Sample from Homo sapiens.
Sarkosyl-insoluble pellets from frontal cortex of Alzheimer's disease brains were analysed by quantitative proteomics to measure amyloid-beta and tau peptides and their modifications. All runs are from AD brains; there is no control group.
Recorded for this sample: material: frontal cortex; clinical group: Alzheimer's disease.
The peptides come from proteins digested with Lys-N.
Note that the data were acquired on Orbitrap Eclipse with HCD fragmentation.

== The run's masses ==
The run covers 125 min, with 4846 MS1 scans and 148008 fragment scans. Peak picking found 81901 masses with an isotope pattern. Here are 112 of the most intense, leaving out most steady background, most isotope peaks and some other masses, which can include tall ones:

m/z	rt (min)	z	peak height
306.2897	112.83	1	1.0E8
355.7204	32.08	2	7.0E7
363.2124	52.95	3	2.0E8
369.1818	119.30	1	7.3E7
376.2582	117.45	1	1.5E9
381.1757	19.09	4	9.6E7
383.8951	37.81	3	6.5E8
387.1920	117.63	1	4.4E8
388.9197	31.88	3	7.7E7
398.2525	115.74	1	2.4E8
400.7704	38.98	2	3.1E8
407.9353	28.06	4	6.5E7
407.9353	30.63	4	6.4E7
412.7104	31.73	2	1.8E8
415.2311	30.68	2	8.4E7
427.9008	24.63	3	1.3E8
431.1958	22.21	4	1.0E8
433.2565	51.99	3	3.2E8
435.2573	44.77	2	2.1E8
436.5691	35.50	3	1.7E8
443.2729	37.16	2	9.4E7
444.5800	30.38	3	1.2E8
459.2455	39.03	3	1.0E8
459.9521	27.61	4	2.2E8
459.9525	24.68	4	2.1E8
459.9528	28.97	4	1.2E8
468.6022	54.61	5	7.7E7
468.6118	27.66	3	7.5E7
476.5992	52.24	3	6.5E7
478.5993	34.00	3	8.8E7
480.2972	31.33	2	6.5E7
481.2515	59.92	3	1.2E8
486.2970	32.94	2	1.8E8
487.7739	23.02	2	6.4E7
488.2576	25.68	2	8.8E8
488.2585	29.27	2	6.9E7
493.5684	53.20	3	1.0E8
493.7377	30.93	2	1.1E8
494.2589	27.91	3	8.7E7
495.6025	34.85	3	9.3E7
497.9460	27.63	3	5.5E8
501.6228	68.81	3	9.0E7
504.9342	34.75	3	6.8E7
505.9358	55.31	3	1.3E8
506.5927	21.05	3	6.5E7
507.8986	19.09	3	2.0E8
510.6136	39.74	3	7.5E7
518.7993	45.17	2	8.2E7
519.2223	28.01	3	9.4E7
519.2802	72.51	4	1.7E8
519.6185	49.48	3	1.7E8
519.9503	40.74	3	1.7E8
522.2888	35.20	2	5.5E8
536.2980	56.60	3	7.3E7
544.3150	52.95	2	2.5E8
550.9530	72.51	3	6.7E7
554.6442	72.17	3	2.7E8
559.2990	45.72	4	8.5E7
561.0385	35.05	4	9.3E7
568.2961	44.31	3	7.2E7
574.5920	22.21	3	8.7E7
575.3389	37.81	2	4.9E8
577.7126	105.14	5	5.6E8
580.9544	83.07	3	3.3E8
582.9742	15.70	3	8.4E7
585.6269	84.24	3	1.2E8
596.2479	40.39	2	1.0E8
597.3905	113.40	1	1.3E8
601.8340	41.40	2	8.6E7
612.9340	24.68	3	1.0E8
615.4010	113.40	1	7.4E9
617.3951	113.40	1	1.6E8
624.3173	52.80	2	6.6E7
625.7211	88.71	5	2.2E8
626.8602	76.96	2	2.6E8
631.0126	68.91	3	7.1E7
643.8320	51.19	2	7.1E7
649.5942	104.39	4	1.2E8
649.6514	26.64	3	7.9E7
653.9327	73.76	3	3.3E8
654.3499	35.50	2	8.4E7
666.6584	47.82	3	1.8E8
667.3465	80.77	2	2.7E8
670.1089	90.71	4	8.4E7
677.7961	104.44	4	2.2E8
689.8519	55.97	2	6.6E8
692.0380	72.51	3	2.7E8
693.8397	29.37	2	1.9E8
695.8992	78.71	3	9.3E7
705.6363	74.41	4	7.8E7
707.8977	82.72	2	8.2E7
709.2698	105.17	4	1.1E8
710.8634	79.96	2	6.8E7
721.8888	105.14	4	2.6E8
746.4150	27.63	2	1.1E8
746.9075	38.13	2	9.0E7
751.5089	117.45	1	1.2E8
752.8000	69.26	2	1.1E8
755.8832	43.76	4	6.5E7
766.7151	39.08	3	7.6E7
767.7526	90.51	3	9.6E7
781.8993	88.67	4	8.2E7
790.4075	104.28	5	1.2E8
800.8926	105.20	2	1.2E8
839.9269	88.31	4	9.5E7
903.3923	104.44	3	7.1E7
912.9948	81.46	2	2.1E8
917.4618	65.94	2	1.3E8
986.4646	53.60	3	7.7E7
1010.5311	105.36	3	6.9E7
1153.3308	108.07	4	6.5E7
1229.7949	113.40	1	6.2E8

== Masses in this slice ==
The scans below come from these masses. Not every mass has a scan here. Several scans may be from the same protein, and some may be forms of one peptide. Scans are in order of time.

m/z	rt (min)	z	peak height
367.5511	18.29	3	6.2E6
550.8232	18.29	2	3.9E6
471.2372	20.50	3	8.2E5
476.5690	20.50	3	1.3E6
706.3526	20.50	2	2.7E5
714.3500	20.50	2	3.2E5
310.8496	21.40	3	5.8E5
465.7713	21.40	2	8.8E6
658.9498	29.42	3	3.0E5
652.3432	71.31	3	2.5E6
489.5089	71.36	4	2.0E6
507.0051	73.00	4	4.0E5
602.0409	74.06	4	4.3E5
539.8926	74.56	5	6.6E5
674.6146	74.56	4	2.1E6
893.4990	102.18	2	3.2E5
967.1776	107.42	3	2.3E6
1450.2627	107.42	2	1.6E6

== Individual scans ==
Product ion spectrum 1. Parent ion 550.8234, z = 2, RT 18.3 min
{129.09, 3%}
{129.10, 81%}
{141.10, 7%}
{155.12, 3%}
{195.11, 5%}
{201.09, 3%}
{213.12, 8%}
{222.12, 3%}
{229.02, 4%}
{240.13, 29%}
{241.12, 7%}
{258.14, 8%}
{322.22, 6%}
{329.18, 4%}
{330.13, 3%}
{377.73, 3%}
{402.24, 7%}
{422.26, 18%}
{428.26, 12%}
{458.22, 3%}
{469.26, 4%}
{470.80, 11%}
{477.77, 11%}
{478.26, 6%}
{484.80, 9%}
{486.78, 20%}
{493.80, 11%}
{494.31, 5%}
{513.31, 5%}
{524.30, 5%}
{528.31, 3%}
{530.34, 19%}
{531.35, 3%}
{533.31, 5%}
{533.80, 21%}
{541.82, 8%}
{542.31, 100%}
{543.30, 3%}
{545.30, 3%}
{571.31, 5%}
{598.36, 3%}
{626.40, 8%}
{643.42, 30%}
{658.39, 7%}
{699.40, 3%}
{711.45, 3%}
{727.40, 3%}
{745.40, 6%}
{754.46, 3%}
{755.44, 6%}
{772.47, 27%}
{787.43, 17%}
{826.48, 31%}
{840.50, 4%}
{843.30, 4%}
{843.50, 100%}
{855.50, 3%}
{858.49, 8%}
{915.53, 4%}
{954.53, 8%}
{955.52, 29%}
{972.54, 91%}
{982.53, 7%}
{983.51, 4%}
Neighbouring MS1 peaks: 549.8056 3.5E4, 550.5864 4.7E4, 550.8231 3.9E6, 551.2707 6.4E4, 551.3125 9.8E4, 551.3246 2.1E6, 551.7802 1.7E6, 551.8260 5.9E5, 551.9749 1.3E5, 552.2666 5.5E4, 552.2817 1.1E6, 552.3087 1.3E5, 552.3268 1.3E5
Potential peptides: {"KEAEIKRIN": "near certain, 99%"}
Protein: AP-2 complex subunit alpha-1 (AP2A1, O95782) (or a close relative)
Explained peaks: 542.31 = parent-NH3 2+ | 843.50 = y7 | 972.54 = y8 | 826.48 = y7-NH3 | 643.42 = y5 | 240.13 = b2-H2O | 955.52 = y8-NH3 | 772.47 = y6 | 486.78 = y8 2+ | 530.34 = y4 | 422.26 = y7 2+ | 428.26 = b7 2+ | 477.77 = y8-H2O 2+ | 484.80 = b8 2+ | 626.40 = y5-NH3 | 258.14 = b2 | 541.82 = parent-H2O 2+ | 954.53 = y8-H2O | 241.12 = b2-NH3 | 402.24 = y3 | 755.44 = y6-NH3 | 478.26 = y8-NH3 2+ | 322.22 = y5 2+ | 513.31 = y4-NH3 | 571.31 = b5 | 329.18 = b3 | 201.09 = int. EA | 330.13 = int. EAE | 699.40 = b6 | 855.50 = b7 | 754.46 = y6-H2O | 458.22 = b4 | 377.73 = y6-H2O 2+

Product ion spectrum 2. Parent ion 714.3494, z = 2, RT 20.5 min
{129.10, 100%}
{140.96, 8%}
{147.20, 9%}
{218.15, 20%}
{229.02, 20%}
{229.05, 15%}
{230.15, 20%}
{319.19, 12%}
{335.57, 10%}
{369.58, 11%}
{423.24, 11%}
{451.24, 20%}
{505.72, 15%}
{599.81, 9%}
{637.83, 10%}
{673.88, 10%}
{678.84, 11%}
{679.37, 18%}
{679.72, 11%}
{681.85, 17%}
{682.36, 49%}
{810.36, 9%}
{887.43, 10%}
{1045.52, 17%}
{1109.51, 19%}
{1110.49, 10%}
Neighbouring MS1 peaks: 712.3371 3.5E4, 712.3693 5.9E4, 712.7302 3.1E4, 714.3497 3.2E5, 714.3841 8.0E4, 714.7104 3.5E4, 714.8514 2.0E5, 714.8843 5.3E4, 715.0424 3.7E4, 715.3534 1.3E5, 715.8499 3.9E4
Potential peptides: {"KANHPM(ox)DAEVTKA": "very likely, 90%"}
Protein: AP-2 complex subunit alpha-1 (AP2A1, O95782)
Explained peaks: 218.15 = y2 | 451.24 = b4 | 1109.51 = b10 | 505.72 = b9 2+ | 319.19 = y3 | 423.24 = a4 | 810.36 = b7

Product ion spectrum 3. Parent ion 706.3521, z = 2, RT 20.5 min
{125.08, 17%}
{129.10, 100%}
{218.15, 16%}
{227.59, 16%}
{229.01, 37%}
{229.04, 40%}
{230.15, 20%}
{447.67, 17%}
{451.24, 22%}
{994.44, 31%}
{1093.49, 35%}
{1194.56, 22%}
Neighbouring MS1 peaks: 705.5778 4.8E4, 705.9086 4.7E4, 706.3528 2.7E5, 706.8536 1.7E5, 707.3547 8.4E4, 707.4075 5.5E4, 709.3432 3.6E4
Compared with scan 2, this peptide measures about 15.99 Da lighter. Recurring here: scan 2's b4 and y2. Moved by the same mass: that scan's b10 to 1093.49.
Potential peptides: {"KANHPMDAEVTKA": "very likely, 90%"}
Protein: AP-2 complex subunit alpha-1 (AP2A1, O95782)
Explained peaks: 1093.49 = b10 | 994.44 = b9 | 1194.56 = b11 | 451.24 = b4 | 218.15 = y2

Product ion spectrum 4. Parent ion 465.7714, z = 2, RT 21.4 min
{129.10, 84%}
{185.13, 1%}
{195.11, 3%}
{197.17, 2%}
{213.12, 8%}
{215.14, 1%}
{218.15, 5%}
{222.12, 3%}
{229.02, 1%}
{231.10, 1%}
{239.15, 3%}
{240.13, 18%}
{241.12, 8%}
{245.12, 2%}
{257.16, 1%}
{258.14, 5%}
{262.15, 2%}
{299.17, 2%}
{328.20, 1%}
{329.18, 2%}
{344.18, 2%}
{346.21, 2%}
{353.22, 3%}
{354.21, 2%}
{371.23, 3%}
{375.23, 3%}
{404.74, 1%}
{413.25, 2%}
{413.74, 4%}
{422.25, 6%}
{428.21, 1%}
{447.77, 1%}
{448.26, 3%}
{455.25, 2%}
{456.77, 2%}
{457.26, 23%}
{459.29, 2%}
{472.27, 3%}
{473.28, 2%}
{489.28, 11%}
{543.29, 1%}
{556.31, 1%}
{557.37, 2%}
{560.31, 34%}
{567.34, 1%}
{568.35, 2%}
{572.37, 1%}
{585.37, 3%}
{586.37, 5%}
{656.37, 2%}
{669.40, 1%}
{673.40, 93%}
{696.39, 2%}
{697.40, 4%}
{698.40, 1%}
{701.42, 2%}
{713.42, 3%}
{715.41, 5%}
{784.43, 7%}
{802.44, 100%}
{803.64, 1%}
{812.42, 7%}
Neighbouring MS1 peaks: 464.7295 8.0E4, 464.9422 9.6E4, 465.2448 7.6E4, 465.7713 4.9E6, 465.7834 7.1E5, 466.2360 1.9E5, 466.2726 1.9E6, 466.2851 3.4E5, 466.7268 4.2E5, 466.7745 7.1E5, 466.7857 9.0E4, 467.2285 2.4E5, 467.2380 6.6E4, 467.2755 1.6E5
Potential peptides: {"KELANIRS": "near certain, 99%"}
Protein: AP-2 complex subunit alpha-1 (AP2A1, O95782) (or a close relative)
Explained peaks: 802.44 = y7 | 673.40 = y6 | 560.31 = y5 | 457.26 = parent-NH3 2+ | 240.13 = b2-H2O | 489.28 = y4 | 241.12 = b2-NH3 | 213.12 = b4-NH3 2+ | 784.43 = y7-H2O | 258.14 = b2 | 353.22 = b3-H2O | 371.23 = b3 | 375.23 = y3 | 413.25 = b7 2+ | 656.37 = y6-NH3 | 299.17 = int. LAN | 456.77 = parent-H2O 2+ | 262.15 = y2 | 245.12 = y2-NH3 | 404.74 = b7-NH3 2+ | 328.20 = y6-H2O 2+ | 185.13 = int. LA | 543.29 = y5-NH3 | 556.31 = b5

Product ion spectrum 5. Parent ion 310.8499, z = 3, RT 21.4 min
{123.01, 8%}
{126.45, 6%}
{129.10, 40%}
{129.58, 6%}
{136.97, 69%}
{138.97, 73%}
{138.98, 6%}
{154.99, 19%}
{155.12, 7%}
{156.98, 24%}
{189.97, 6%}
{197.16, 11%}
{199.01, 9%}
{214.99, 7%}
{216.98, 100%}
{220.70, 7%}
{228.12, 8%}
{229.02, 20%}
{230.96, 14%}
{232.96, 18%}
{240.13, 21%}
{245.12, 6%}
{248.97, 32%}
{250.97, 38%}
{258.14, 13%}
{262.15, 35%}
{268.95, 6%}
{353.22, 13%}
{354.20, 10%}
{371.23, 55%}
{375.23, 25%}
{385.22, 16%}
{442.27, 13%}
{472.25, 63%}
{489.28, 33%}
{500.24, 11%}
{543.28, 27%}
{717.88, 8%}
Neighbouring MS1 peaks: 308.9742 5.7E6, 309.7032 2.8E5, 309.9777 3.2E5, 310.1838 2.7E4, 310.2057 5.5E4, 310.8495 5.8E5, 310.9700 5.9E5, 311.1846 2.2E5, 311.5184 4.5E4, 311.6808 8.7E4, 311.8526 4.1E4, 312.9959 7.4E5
Same neutral mass as scan 4, at another charge and at about the same time. Recurring here: that scan's b2, b3, y2, y3 and y4.
Potential peptides: {"KELANIRS": "near certain, 99%"}
Protein: AP-2 complex subunit alpha-1 (AP2A1, O95782) (or a close relative)
Explained peaks: 472.25 = y4-NH3 | 371.23 = b3 | 262.15 = y2 | 489.28 = y4 | 543.28 = y5-NH3 | 375.23 = y3 | 240.13 = b2-H2O | 353.22 = b3-H2O | 258.14 = b2 | 442.27 = b4 | 354.20 = b3-NH3 | 245.12 = y2-NH3 | 129.58 = b2 2+

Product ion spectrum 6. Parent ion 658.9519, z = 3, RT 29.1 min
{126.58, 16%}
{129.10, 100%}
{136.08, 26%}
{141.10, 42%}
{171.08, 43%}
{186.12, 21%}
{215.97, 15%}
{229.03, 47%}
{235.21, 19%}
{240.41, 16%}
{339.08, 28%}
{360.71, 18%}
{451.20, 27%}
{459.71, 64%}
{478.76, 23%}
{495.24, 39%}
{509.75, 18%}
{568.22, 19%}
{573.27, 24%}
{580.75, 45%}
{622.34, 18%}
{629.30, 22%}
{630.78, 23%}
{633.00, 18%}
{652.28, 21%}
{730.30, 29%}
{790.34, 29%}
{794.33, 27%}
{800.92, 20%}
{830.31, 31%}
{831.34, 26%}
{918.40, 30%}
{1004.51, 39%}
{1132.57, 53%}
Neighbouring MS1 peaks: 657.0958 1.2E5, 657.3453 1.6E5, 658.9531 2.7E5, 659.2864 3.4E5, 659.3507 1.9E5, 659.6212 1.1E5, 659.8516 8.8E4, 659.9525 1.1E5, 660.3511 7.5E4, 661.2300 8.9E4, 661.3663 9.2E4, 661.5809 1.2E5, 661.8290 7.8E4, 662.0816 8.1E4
Potential peptides: {"KERC(cam)SEQVQDFTKC(cam)C(cam)": "very likely, 90%"}
Protein: COX assembly mitochondrial protein homolog (CMC1, Q7Z7K0)
Explained peaks: 459.71 = b7 2+ | 830.31 = y6 | 918.40 = b7 | 790.34 = b6 | 339.08 = y2 | 451.20 = b7-NH3 2+ | 573.27 = b9 2+ | 630.78 = b10 2+ | 568.22 = y4

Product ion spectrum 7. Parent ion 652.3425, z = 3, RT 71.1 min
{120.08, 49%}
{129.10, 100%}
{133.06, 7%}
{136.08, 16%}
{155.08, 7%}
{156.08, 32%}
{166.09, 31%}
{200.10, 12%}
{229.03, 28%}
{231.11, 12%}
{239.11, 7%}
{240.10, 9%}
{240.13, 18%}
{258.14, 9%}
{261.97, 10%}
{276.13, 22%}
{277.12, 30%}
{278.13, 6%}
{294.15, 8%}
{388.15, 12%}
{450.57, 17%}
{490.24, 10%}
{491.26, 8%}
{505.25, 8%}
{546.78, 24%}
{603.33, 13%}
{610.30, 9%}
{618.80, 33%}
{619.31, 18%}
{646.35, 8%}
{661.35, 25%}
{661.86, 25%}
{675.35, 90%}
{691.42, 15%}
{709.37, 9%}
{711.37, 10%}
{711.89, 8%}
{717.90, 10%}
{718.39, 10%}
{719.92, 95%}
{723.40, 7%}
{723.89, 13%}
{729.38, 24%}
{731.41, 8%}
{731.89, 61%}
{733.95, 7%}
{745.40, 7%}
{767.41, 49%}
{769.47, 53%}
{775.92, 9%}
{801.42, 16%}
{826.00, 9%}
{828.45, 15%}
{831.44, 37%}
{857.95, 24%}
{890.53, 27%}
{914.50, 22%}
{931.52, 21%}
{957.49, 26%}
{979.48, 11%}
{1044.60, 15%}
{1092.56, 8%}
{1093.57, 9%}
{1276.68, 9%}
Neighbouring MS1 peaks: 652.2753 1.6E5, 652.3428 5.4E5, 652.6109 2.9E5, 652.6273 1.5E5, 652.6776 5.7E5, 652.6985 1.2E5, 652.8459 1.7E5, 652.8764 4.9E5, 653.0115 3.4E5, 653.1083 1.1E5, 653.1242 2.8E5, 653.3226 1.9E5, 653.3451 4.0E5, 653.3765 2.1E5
Potential peptides: {"KEPVSRHLC(cam)ELLAQQF": "very likely, 90%"}
Protein: AP-2 complex subunit alpha-1 (AP2A1, O95782)
Explained peaks: 675.35 = b11 2+ | 731.89 = b12 2+ | 767.41 = b13 2+ | 120.08 = imm F | 831.44 = b14 2+ | 618.80 = b10 2+ | 166.09 = y1 | 277.12 = y2-NH3 | 276.13 = y2-H2O | 240.13 = b2-H2O | 258.14 = b2 | 610.30 = b10-NH3 2+ | 294.15 = y2

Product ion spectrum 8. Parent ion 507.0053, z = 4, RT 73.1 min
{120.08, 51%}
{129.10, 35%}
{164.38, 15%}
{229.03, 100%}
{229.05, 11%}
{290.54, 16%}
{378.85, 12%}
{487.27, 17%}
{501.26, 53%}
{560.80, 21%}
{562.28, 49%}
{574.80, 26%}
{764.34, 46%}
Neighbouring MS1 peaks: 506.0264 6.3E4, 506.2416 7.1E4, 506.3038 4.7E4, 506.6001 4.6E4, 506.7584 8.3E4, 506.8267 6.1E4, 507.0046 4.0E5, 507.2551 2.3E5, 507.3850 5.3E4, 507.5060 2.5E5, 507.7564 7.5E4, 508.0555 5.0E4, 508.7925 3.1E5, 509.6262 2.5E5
Potential peptides: {"KGDGM(ox)RGLAVFISDIRNC(cam)": "toss-up, 60%"}
Protein: AP-2 complex subunit alpha-1 (AP2A1, O95782) (or a close relative), if the peptide is right
Explained peaks: 501.26 = b10 2+ | 120.08 = imm F | 562.28 = y4 | 764.34 = y6 | 574.80 = b11 2+

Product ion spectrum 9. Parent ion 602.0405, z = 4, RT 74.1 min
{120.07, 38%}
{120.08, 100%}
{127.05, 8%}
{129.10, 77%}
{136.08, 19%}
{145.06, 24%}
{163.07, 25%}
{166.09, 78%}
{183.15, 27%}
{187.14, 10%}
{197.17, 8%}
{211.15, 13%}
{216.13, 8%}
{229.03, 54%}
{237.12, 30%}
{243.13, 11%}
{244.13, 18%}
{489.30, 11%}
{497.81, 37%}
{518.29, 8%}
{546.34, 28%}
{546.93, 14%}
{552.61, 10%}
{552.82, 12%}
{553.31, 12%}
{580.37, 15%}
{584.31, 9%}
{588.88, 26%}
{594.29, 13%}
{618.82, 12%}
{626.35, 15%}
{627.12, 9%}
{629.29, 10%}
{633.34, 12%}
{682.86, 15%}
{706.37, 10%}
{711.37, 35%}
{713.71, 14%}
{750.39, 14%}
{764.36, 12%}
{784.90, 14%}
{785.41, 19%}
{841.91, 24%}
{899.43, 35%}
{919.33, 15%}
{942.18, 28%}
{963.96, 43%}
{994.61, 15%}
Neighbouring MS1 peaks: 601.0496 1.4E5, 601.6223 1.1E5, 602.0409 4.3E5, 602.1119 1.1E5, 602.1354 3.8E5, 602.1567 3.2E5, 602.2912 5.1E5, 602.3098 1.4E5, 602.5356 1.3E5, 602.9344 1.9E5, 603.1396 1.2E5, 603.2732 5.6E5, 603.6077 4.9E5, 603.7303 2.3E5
Potential peptides: {"KIKTADRQYMEGFNDELEAF": "very likely, 90%"}
Protein: Hsp90 co-chaperone Cdc37 (CDC37, Q16543)
Explained peaks: 120.08 = imm F | 166.09 = y1 | 963.96 = b16 2+ | 711.37 = b12 2+ | 899.43 = b15 2+ | 237.12 = y2 | 841.91 = b14 2+ | 785.41 = b13 2+ M+1 | 136.08 = imm Y | 682.86 = b11 2+ | 784.90 = b13 2+ | 552.82 = b9 2+

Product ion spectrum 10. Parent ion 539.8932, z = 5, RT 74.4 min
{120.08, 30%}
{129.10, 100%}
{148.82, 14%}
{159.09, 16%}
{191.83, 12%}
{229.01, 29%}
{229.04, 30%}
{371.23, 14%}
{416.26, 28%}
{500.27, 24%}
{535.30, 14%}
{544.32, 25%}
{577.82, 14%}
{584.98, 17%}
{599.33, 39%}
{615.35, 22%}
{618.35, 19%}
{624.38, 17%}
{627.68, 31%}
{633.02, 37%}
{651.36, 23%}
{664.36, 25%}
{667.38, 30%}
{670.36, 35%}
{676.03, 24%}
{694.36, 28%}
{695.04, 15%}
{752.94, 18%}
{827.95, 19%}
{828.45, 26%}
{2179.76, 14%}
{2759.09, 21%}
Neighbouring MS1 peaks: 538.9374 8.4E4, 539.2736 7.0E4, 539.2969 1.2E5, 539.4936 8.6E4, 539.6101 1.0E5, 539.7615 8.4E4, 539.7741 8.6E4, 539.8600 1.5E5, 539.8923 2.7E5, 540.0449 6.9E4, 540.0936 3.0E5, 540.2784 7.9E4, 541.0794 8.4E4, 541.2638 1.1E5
Potential peptides: {"KELEVAEGGKAELERLQAEAQQLR": "near certain, 99%"}
Protein: Hsp90 co-chaperone Cdc37 (CDC37, Q16543)
Explained peaks: 599.33 = b5 | 633.02 = y17 3+ | 627.68 = b17 3+ | 694.36 = b19 3+ | 416.26 = y3 | 828.45 = y14 2+ M+1 | 544.32 = y4 | 676.03 = y18 3+ | 500.27 = b4 | 651.36 = b18 3+ | 615.35 = y5 | 827.95 = y14 2+ | 584.98 = b16 3+ | 371.23 = b3

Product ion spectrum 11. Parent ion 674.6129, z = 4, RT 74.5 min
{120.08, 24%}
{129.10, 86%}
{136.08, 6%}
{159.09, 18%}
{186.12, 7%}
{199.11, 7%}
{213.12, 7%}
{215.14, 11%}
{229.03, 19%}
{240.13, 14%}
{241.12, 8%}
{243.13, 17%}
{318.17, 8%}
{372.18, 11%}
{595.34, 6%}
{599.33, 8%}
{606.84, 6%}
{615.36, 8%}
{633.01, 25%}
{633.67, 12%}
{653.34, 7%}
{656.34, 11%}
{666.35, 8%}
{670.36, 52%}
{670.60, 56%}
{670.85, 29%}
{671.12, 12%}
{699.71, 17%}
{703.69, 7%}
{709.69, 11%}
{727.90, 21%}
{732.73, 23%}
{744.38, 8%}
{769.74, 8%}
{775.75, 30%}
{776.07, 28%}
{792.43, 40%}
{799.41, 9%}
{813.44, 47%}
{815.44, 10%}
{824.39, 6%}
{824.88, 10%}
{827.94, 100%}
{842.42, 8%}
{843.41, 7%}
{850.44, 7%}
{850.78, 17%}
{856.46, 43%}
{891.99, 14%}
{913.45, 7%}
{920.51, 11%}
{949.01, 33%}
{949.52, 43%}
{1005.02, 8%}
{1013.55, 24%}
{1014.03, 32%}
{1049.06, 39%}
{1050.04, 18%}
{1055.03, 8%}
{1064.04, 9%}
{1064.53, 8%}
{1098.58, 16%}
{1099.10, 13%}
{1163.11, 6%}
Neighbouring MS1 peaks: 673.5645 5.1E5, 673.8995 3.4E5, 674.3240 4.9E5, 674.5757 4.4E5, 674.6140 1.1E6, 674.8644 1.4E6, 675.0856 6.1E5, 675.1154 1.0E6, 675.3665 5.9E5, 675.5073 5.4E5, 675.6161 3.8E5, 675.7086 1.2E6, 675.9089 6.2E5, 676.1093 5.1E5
Same neutral mass as scan 10, in a different charge state and at about the same time. The peaks in common include scan 10's b5, y5, y14 2+ and y17 3+.
Potential peptides: {"KELEVAEGGKAELERLQAEAQQLR": "near certain, 99%"}
Protein: Hsp90 co-chaperone Cdc37 (CDC37, Q16543)
Explained peaks: 827.94 = y14 2+ | 670.36 = parent-NH3 4+ | 813.44 = y22 3+ | 949.52 = y17 2+ M+1 | 856.46 = b8 | 792.43 = y13 2+ | 1049.06 = y19 2+ | 949.01 = y17 2+ | 775.75 = y21 3+ | 633.01 = y17 3+ | 1013.55 = y18 2+ | 732.73 = y20 3+ | 727.90 = y12 2+ | 699.71 = y19 3+ | 243.13 = int. EL | 1098.58 = y20 2+ | 240.13 = b2-H2O | 891.99 = y15 2+ | 215.14 = int. EL-CO | 920.51 = y16 2+ | 372.18 = int. ELE | 815.44 = y7 | 799.41 = b7 | 1005.02 = y18-NH3 2+ | 241.12 = b2-NH3 | 615.36 = y5 | 599.33 = b5 | 186.12 = int. GK | 913.45 = b9 | 653.34 = b6-NH3 | 606.84 = y10 2+ | 1163.11 = y21 2+

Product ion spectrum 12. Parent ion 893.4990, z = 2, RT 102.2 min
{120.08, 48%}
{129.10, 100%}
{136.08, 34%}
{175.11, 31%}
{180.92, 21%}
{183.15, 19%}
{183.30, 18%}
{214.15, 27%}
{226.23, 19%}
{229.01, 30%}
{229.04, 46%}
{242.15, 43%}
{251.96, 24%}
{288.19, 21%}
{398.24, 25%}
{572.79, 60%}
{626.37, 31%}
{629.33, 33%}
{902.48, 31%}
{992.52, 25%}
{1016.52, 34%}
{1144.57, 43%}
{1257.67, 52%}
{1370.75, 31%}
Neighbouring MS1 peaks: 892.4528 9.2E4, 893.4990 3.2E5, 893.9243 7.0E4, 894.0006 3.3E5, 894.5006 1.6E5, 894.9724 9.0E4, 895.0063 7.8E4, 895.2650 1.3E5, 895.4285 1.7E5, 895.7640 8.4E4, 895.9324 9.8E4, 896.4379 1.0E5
Potential peptides: {"KNNGVLFENQLLQIGV": "near certain, 99%"}
Protein: AP-2 complex subunit alpha-1 (AP2A1, O95782)
Explained peaks: 572.79 = b10 2+ | 1257.67 = b11 | 120.08 = imm F | 242.15 = int. QL | 1144.57 = b10 | 1016.52 = b9 | 629.33 = b11 2+ | 175.11 = y2 | 902.48 = b8 | 626.37 = b6 | 1370.75 = b12 | 214.15 = int. QL-CO | 398.24 = y4-H2O | 288.19 = y3

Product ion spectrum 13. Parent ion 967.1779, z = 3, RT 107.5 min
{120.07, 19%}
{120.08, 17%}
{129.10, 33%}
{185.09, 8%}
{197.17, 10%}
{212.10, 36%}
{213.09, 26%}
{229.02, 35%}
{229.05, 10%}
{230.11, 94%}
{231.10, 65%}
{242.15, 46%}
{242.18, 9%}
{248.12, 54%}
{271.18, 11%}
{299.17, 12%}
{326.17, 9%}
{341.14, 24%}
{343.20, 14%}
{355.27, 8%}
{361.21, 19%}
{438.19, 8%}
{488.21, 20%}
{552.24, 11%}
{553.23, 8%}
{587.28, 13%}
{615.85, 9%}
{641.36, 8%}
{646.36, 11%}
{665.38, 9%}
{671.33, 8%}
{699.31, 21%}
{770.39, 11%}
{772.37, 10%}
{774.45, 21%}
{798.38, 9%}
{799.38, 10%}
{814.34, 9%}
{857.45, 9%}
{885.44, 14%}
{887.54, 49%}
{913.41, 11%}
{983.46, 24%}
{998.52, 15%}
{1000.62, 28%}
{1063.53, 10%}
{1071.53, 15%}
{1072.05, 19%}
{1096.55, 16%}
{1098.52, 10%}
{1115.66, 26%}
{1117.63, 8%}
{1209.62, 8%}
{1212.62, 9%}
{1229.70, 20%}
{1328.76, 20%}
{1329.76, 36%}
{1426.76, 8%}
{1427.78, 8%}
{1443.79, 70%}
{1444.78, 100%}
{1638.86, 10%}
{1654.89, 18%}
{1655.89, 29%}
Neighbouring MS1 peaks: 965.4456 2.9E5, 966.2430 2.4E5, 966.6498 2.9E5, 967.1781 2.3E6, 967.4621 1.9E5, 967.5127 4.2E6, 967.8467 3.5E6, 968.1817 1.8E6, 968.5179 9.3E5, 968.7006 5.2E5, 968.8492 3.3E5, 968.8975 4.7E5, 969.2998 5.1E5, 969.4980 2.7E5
Potential peptides: {"KLLGFGSALLDNVDPNPENFVGAGIIQT": "very likely, 90%"}
Protein: AP-2 complex subunit alpha-1 (AP2A1, O95782)
Explained peaks: 1444.78 = b14 M+1 | 230.11 = y2-H2O | 1443.79 = b14 | 231.10 = y2-NH3 | 248.12 = y2 | 887.54 = b9 | 242.15 = int. IQ | 212.10 = int. PN | 1655.89 = b16 M+1 | 1000.62 = b10 | 1115.66 = b11 | 213.09 = int. DP | 341.14 = int. NPE | 774.45 = b8 | 1229.70 = b12 | 488.21 = int. PENF | 1328.76 = b13 | 120.07 = y1 | 361.21 = y3 | 1654.89 = b16 | 120.08 = imm F | 1071.53 = b20 2+ | 343.20 = y3-H2O | 299.17 = int. GAGI | 552.24 = int. PNPEN | 271.18 = b5-H2O 2+ | 185.09 = int. DP-CO | 1427.78 = b14-NH3 M+1 | 355.27 = b3 | 641.36 = y7-H2O | 1426.76 = b14-NH3

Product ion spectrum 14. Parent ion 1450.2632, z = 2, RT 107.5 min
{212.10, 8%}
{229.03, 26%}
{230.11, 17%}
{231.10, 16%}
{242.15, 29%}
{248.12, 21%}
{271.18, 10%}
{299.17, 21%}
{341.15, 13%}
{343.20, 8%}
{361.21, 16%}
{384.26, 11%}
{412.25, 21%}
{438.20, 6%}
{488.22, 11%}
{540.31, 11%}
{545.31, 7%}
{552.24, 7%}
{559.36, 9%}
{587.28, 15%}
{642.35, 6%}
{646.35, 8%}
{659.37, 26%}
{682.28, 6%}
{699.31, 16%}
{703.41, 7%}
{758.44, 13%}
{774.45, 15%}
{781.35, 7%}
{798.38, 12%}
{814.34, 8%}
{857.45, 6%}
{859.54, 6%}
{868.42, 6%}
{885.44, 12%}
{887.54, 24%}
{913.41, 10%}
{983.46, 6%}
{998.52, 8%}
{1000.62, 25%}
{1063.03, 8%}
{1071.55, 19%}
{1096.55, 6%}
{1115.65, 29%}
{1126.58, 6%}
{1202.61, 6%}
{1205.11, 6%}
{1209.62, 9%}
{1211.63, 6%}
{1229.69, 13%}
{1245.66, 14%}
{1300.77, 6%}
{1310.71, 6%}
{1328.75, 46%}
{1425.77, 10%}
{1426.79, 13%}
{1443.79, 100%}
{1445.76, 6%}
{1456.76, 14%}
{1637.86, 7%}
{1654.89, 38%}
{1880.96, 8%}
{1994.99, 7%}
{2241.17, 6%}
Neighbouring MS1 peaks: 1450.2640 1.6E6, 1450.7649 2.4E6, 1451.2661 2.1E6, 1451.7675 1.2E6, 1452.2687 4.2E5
Same neutral mass as scan 13, at another charge and at about the same time. Shared peaks include scan 13's b11, b12, b13, b14, b16, b20 2+, y2 and y3.
Potential peptides: {"KLLGFGSALLDNVDPNPENFVGAGIIQT": "near certain, 99%"}
Protein: AP-2 complex subunit alpha-1 (AP2A1, O95782)
Explained peaks: 1443.79 = b14 | 1328.75 = b13 | 1654.89 = b16 | 242.15 = int. IQ | 1115.65 = b11 | 659.37 = y7 | 1000.62 = b10 | 887.54 = b9 | 248.12 = y2 | 299.17 = int. GAGI | 1071.55 = b20 2+ | 230.11 = y2-H2O | 361.21 = y3 | 231.10 = y2-NH3 | 699.31 = int. PNPENF | 774.45 = b8 | 587.28 = int. PENFV | 1456.76 = y14 | 1245.66 = y12 | 1229.69 = b12 | 341.15 = int. NPE | 758.44 = y8 | 1426.79 = b14-NH3 | 488.22 = int. PENF | 1425.77 = b14-H2O | 559.36 = b5 | 343.20 = y3-H2O | 1880.96 = b18 | 212.10 = int. PN | 1063.03 = b20-NH3 2+ | 1637.86 = b16-NH3 | 552.24 = int. PNPEN | 703.41 = b7 | 1994.99 = b19 | 438.20 = int. PNPE | 2241.17 = b21 | 1205.11 = b24-NH3 2+ | 1300.77 = a13 | 642.35 = y7-NH3 | 859.54 = a9

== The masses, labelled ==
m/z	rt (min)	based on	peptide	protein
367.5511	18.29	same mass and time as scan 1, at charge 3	KEAEIKRIN	AP2A1 (or a close relative)
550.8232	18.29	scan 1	KEAEIKRIN	AP2A1 (or a close relative)
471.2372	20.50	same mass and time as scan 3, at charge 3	KANHPMDAEVTKA	AP2A1
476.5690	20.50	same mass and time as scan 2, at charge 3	KANHPM(ox)DAEVTKA	AP2A1
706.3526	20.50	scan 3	KANHPMDAEVTKA	AP2A1
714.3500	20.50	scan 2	KANHPM(ox)DAEVTKA	AP2A1
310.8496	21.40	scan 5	KELANIRS	AP2A1 (or a close relative)
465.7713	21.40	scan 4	KELANIRS	AP2A1 (or a close relative)
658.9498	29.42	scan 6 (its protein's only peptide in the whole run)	KERC(cam)SEQVQDFTKC(cam)C(cam)	CMC1 (rests on one peptide)
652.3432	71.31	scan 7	KEPVSRHLC(cam)ELLAQQF	AP2A1
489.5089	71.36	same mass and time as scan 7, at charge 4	KEPVSRHLC(cam)ELLAQQF	AP2A1
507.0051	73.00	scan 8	KGDGM(ox)RGLAVFISDIRNC(cam) (uncertain)	AP2A1 (or a close relative), if the peptide is right
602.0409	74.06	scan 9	KIKTADRQYMEGFNDELEAF	CDC37
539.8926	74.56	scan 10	KELEVAEGGKAELERLQAEAQQLR	CDC37
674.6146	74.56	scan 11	KELEVAEGGKAELERLQAEAQQLR	CDC37
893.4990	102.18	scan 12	KNNGVLFENQLLQIGV	AP2A1
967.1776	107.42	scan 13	KLLGFGSALLDNVDPNPENFVGAGIIQT	AP2A1
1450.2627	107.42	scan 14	KLLGFGSALLDNVDPNPENFVGAGIIQT	AP2A1

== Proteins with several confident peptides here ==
- Scans 1, 2, 3, 4, 5, 7, 12, 13 and 14: 6 peptides of AP-2 complex subunit alpha-1 (AP2A1, O95782). These scans cover residues 26-42, 750-765, 894-934 and 962-977 of its 977 residues. 2 of the peptides could also come from a close relative. Scan 8 may belong here too.
- Scans 9, 10 and 11: 2 peptides of Hsp90 co-chaperone Cdc37 (CDC37, Q16543). These scans cover residues 69-92 and 240-259 of its 378 residues.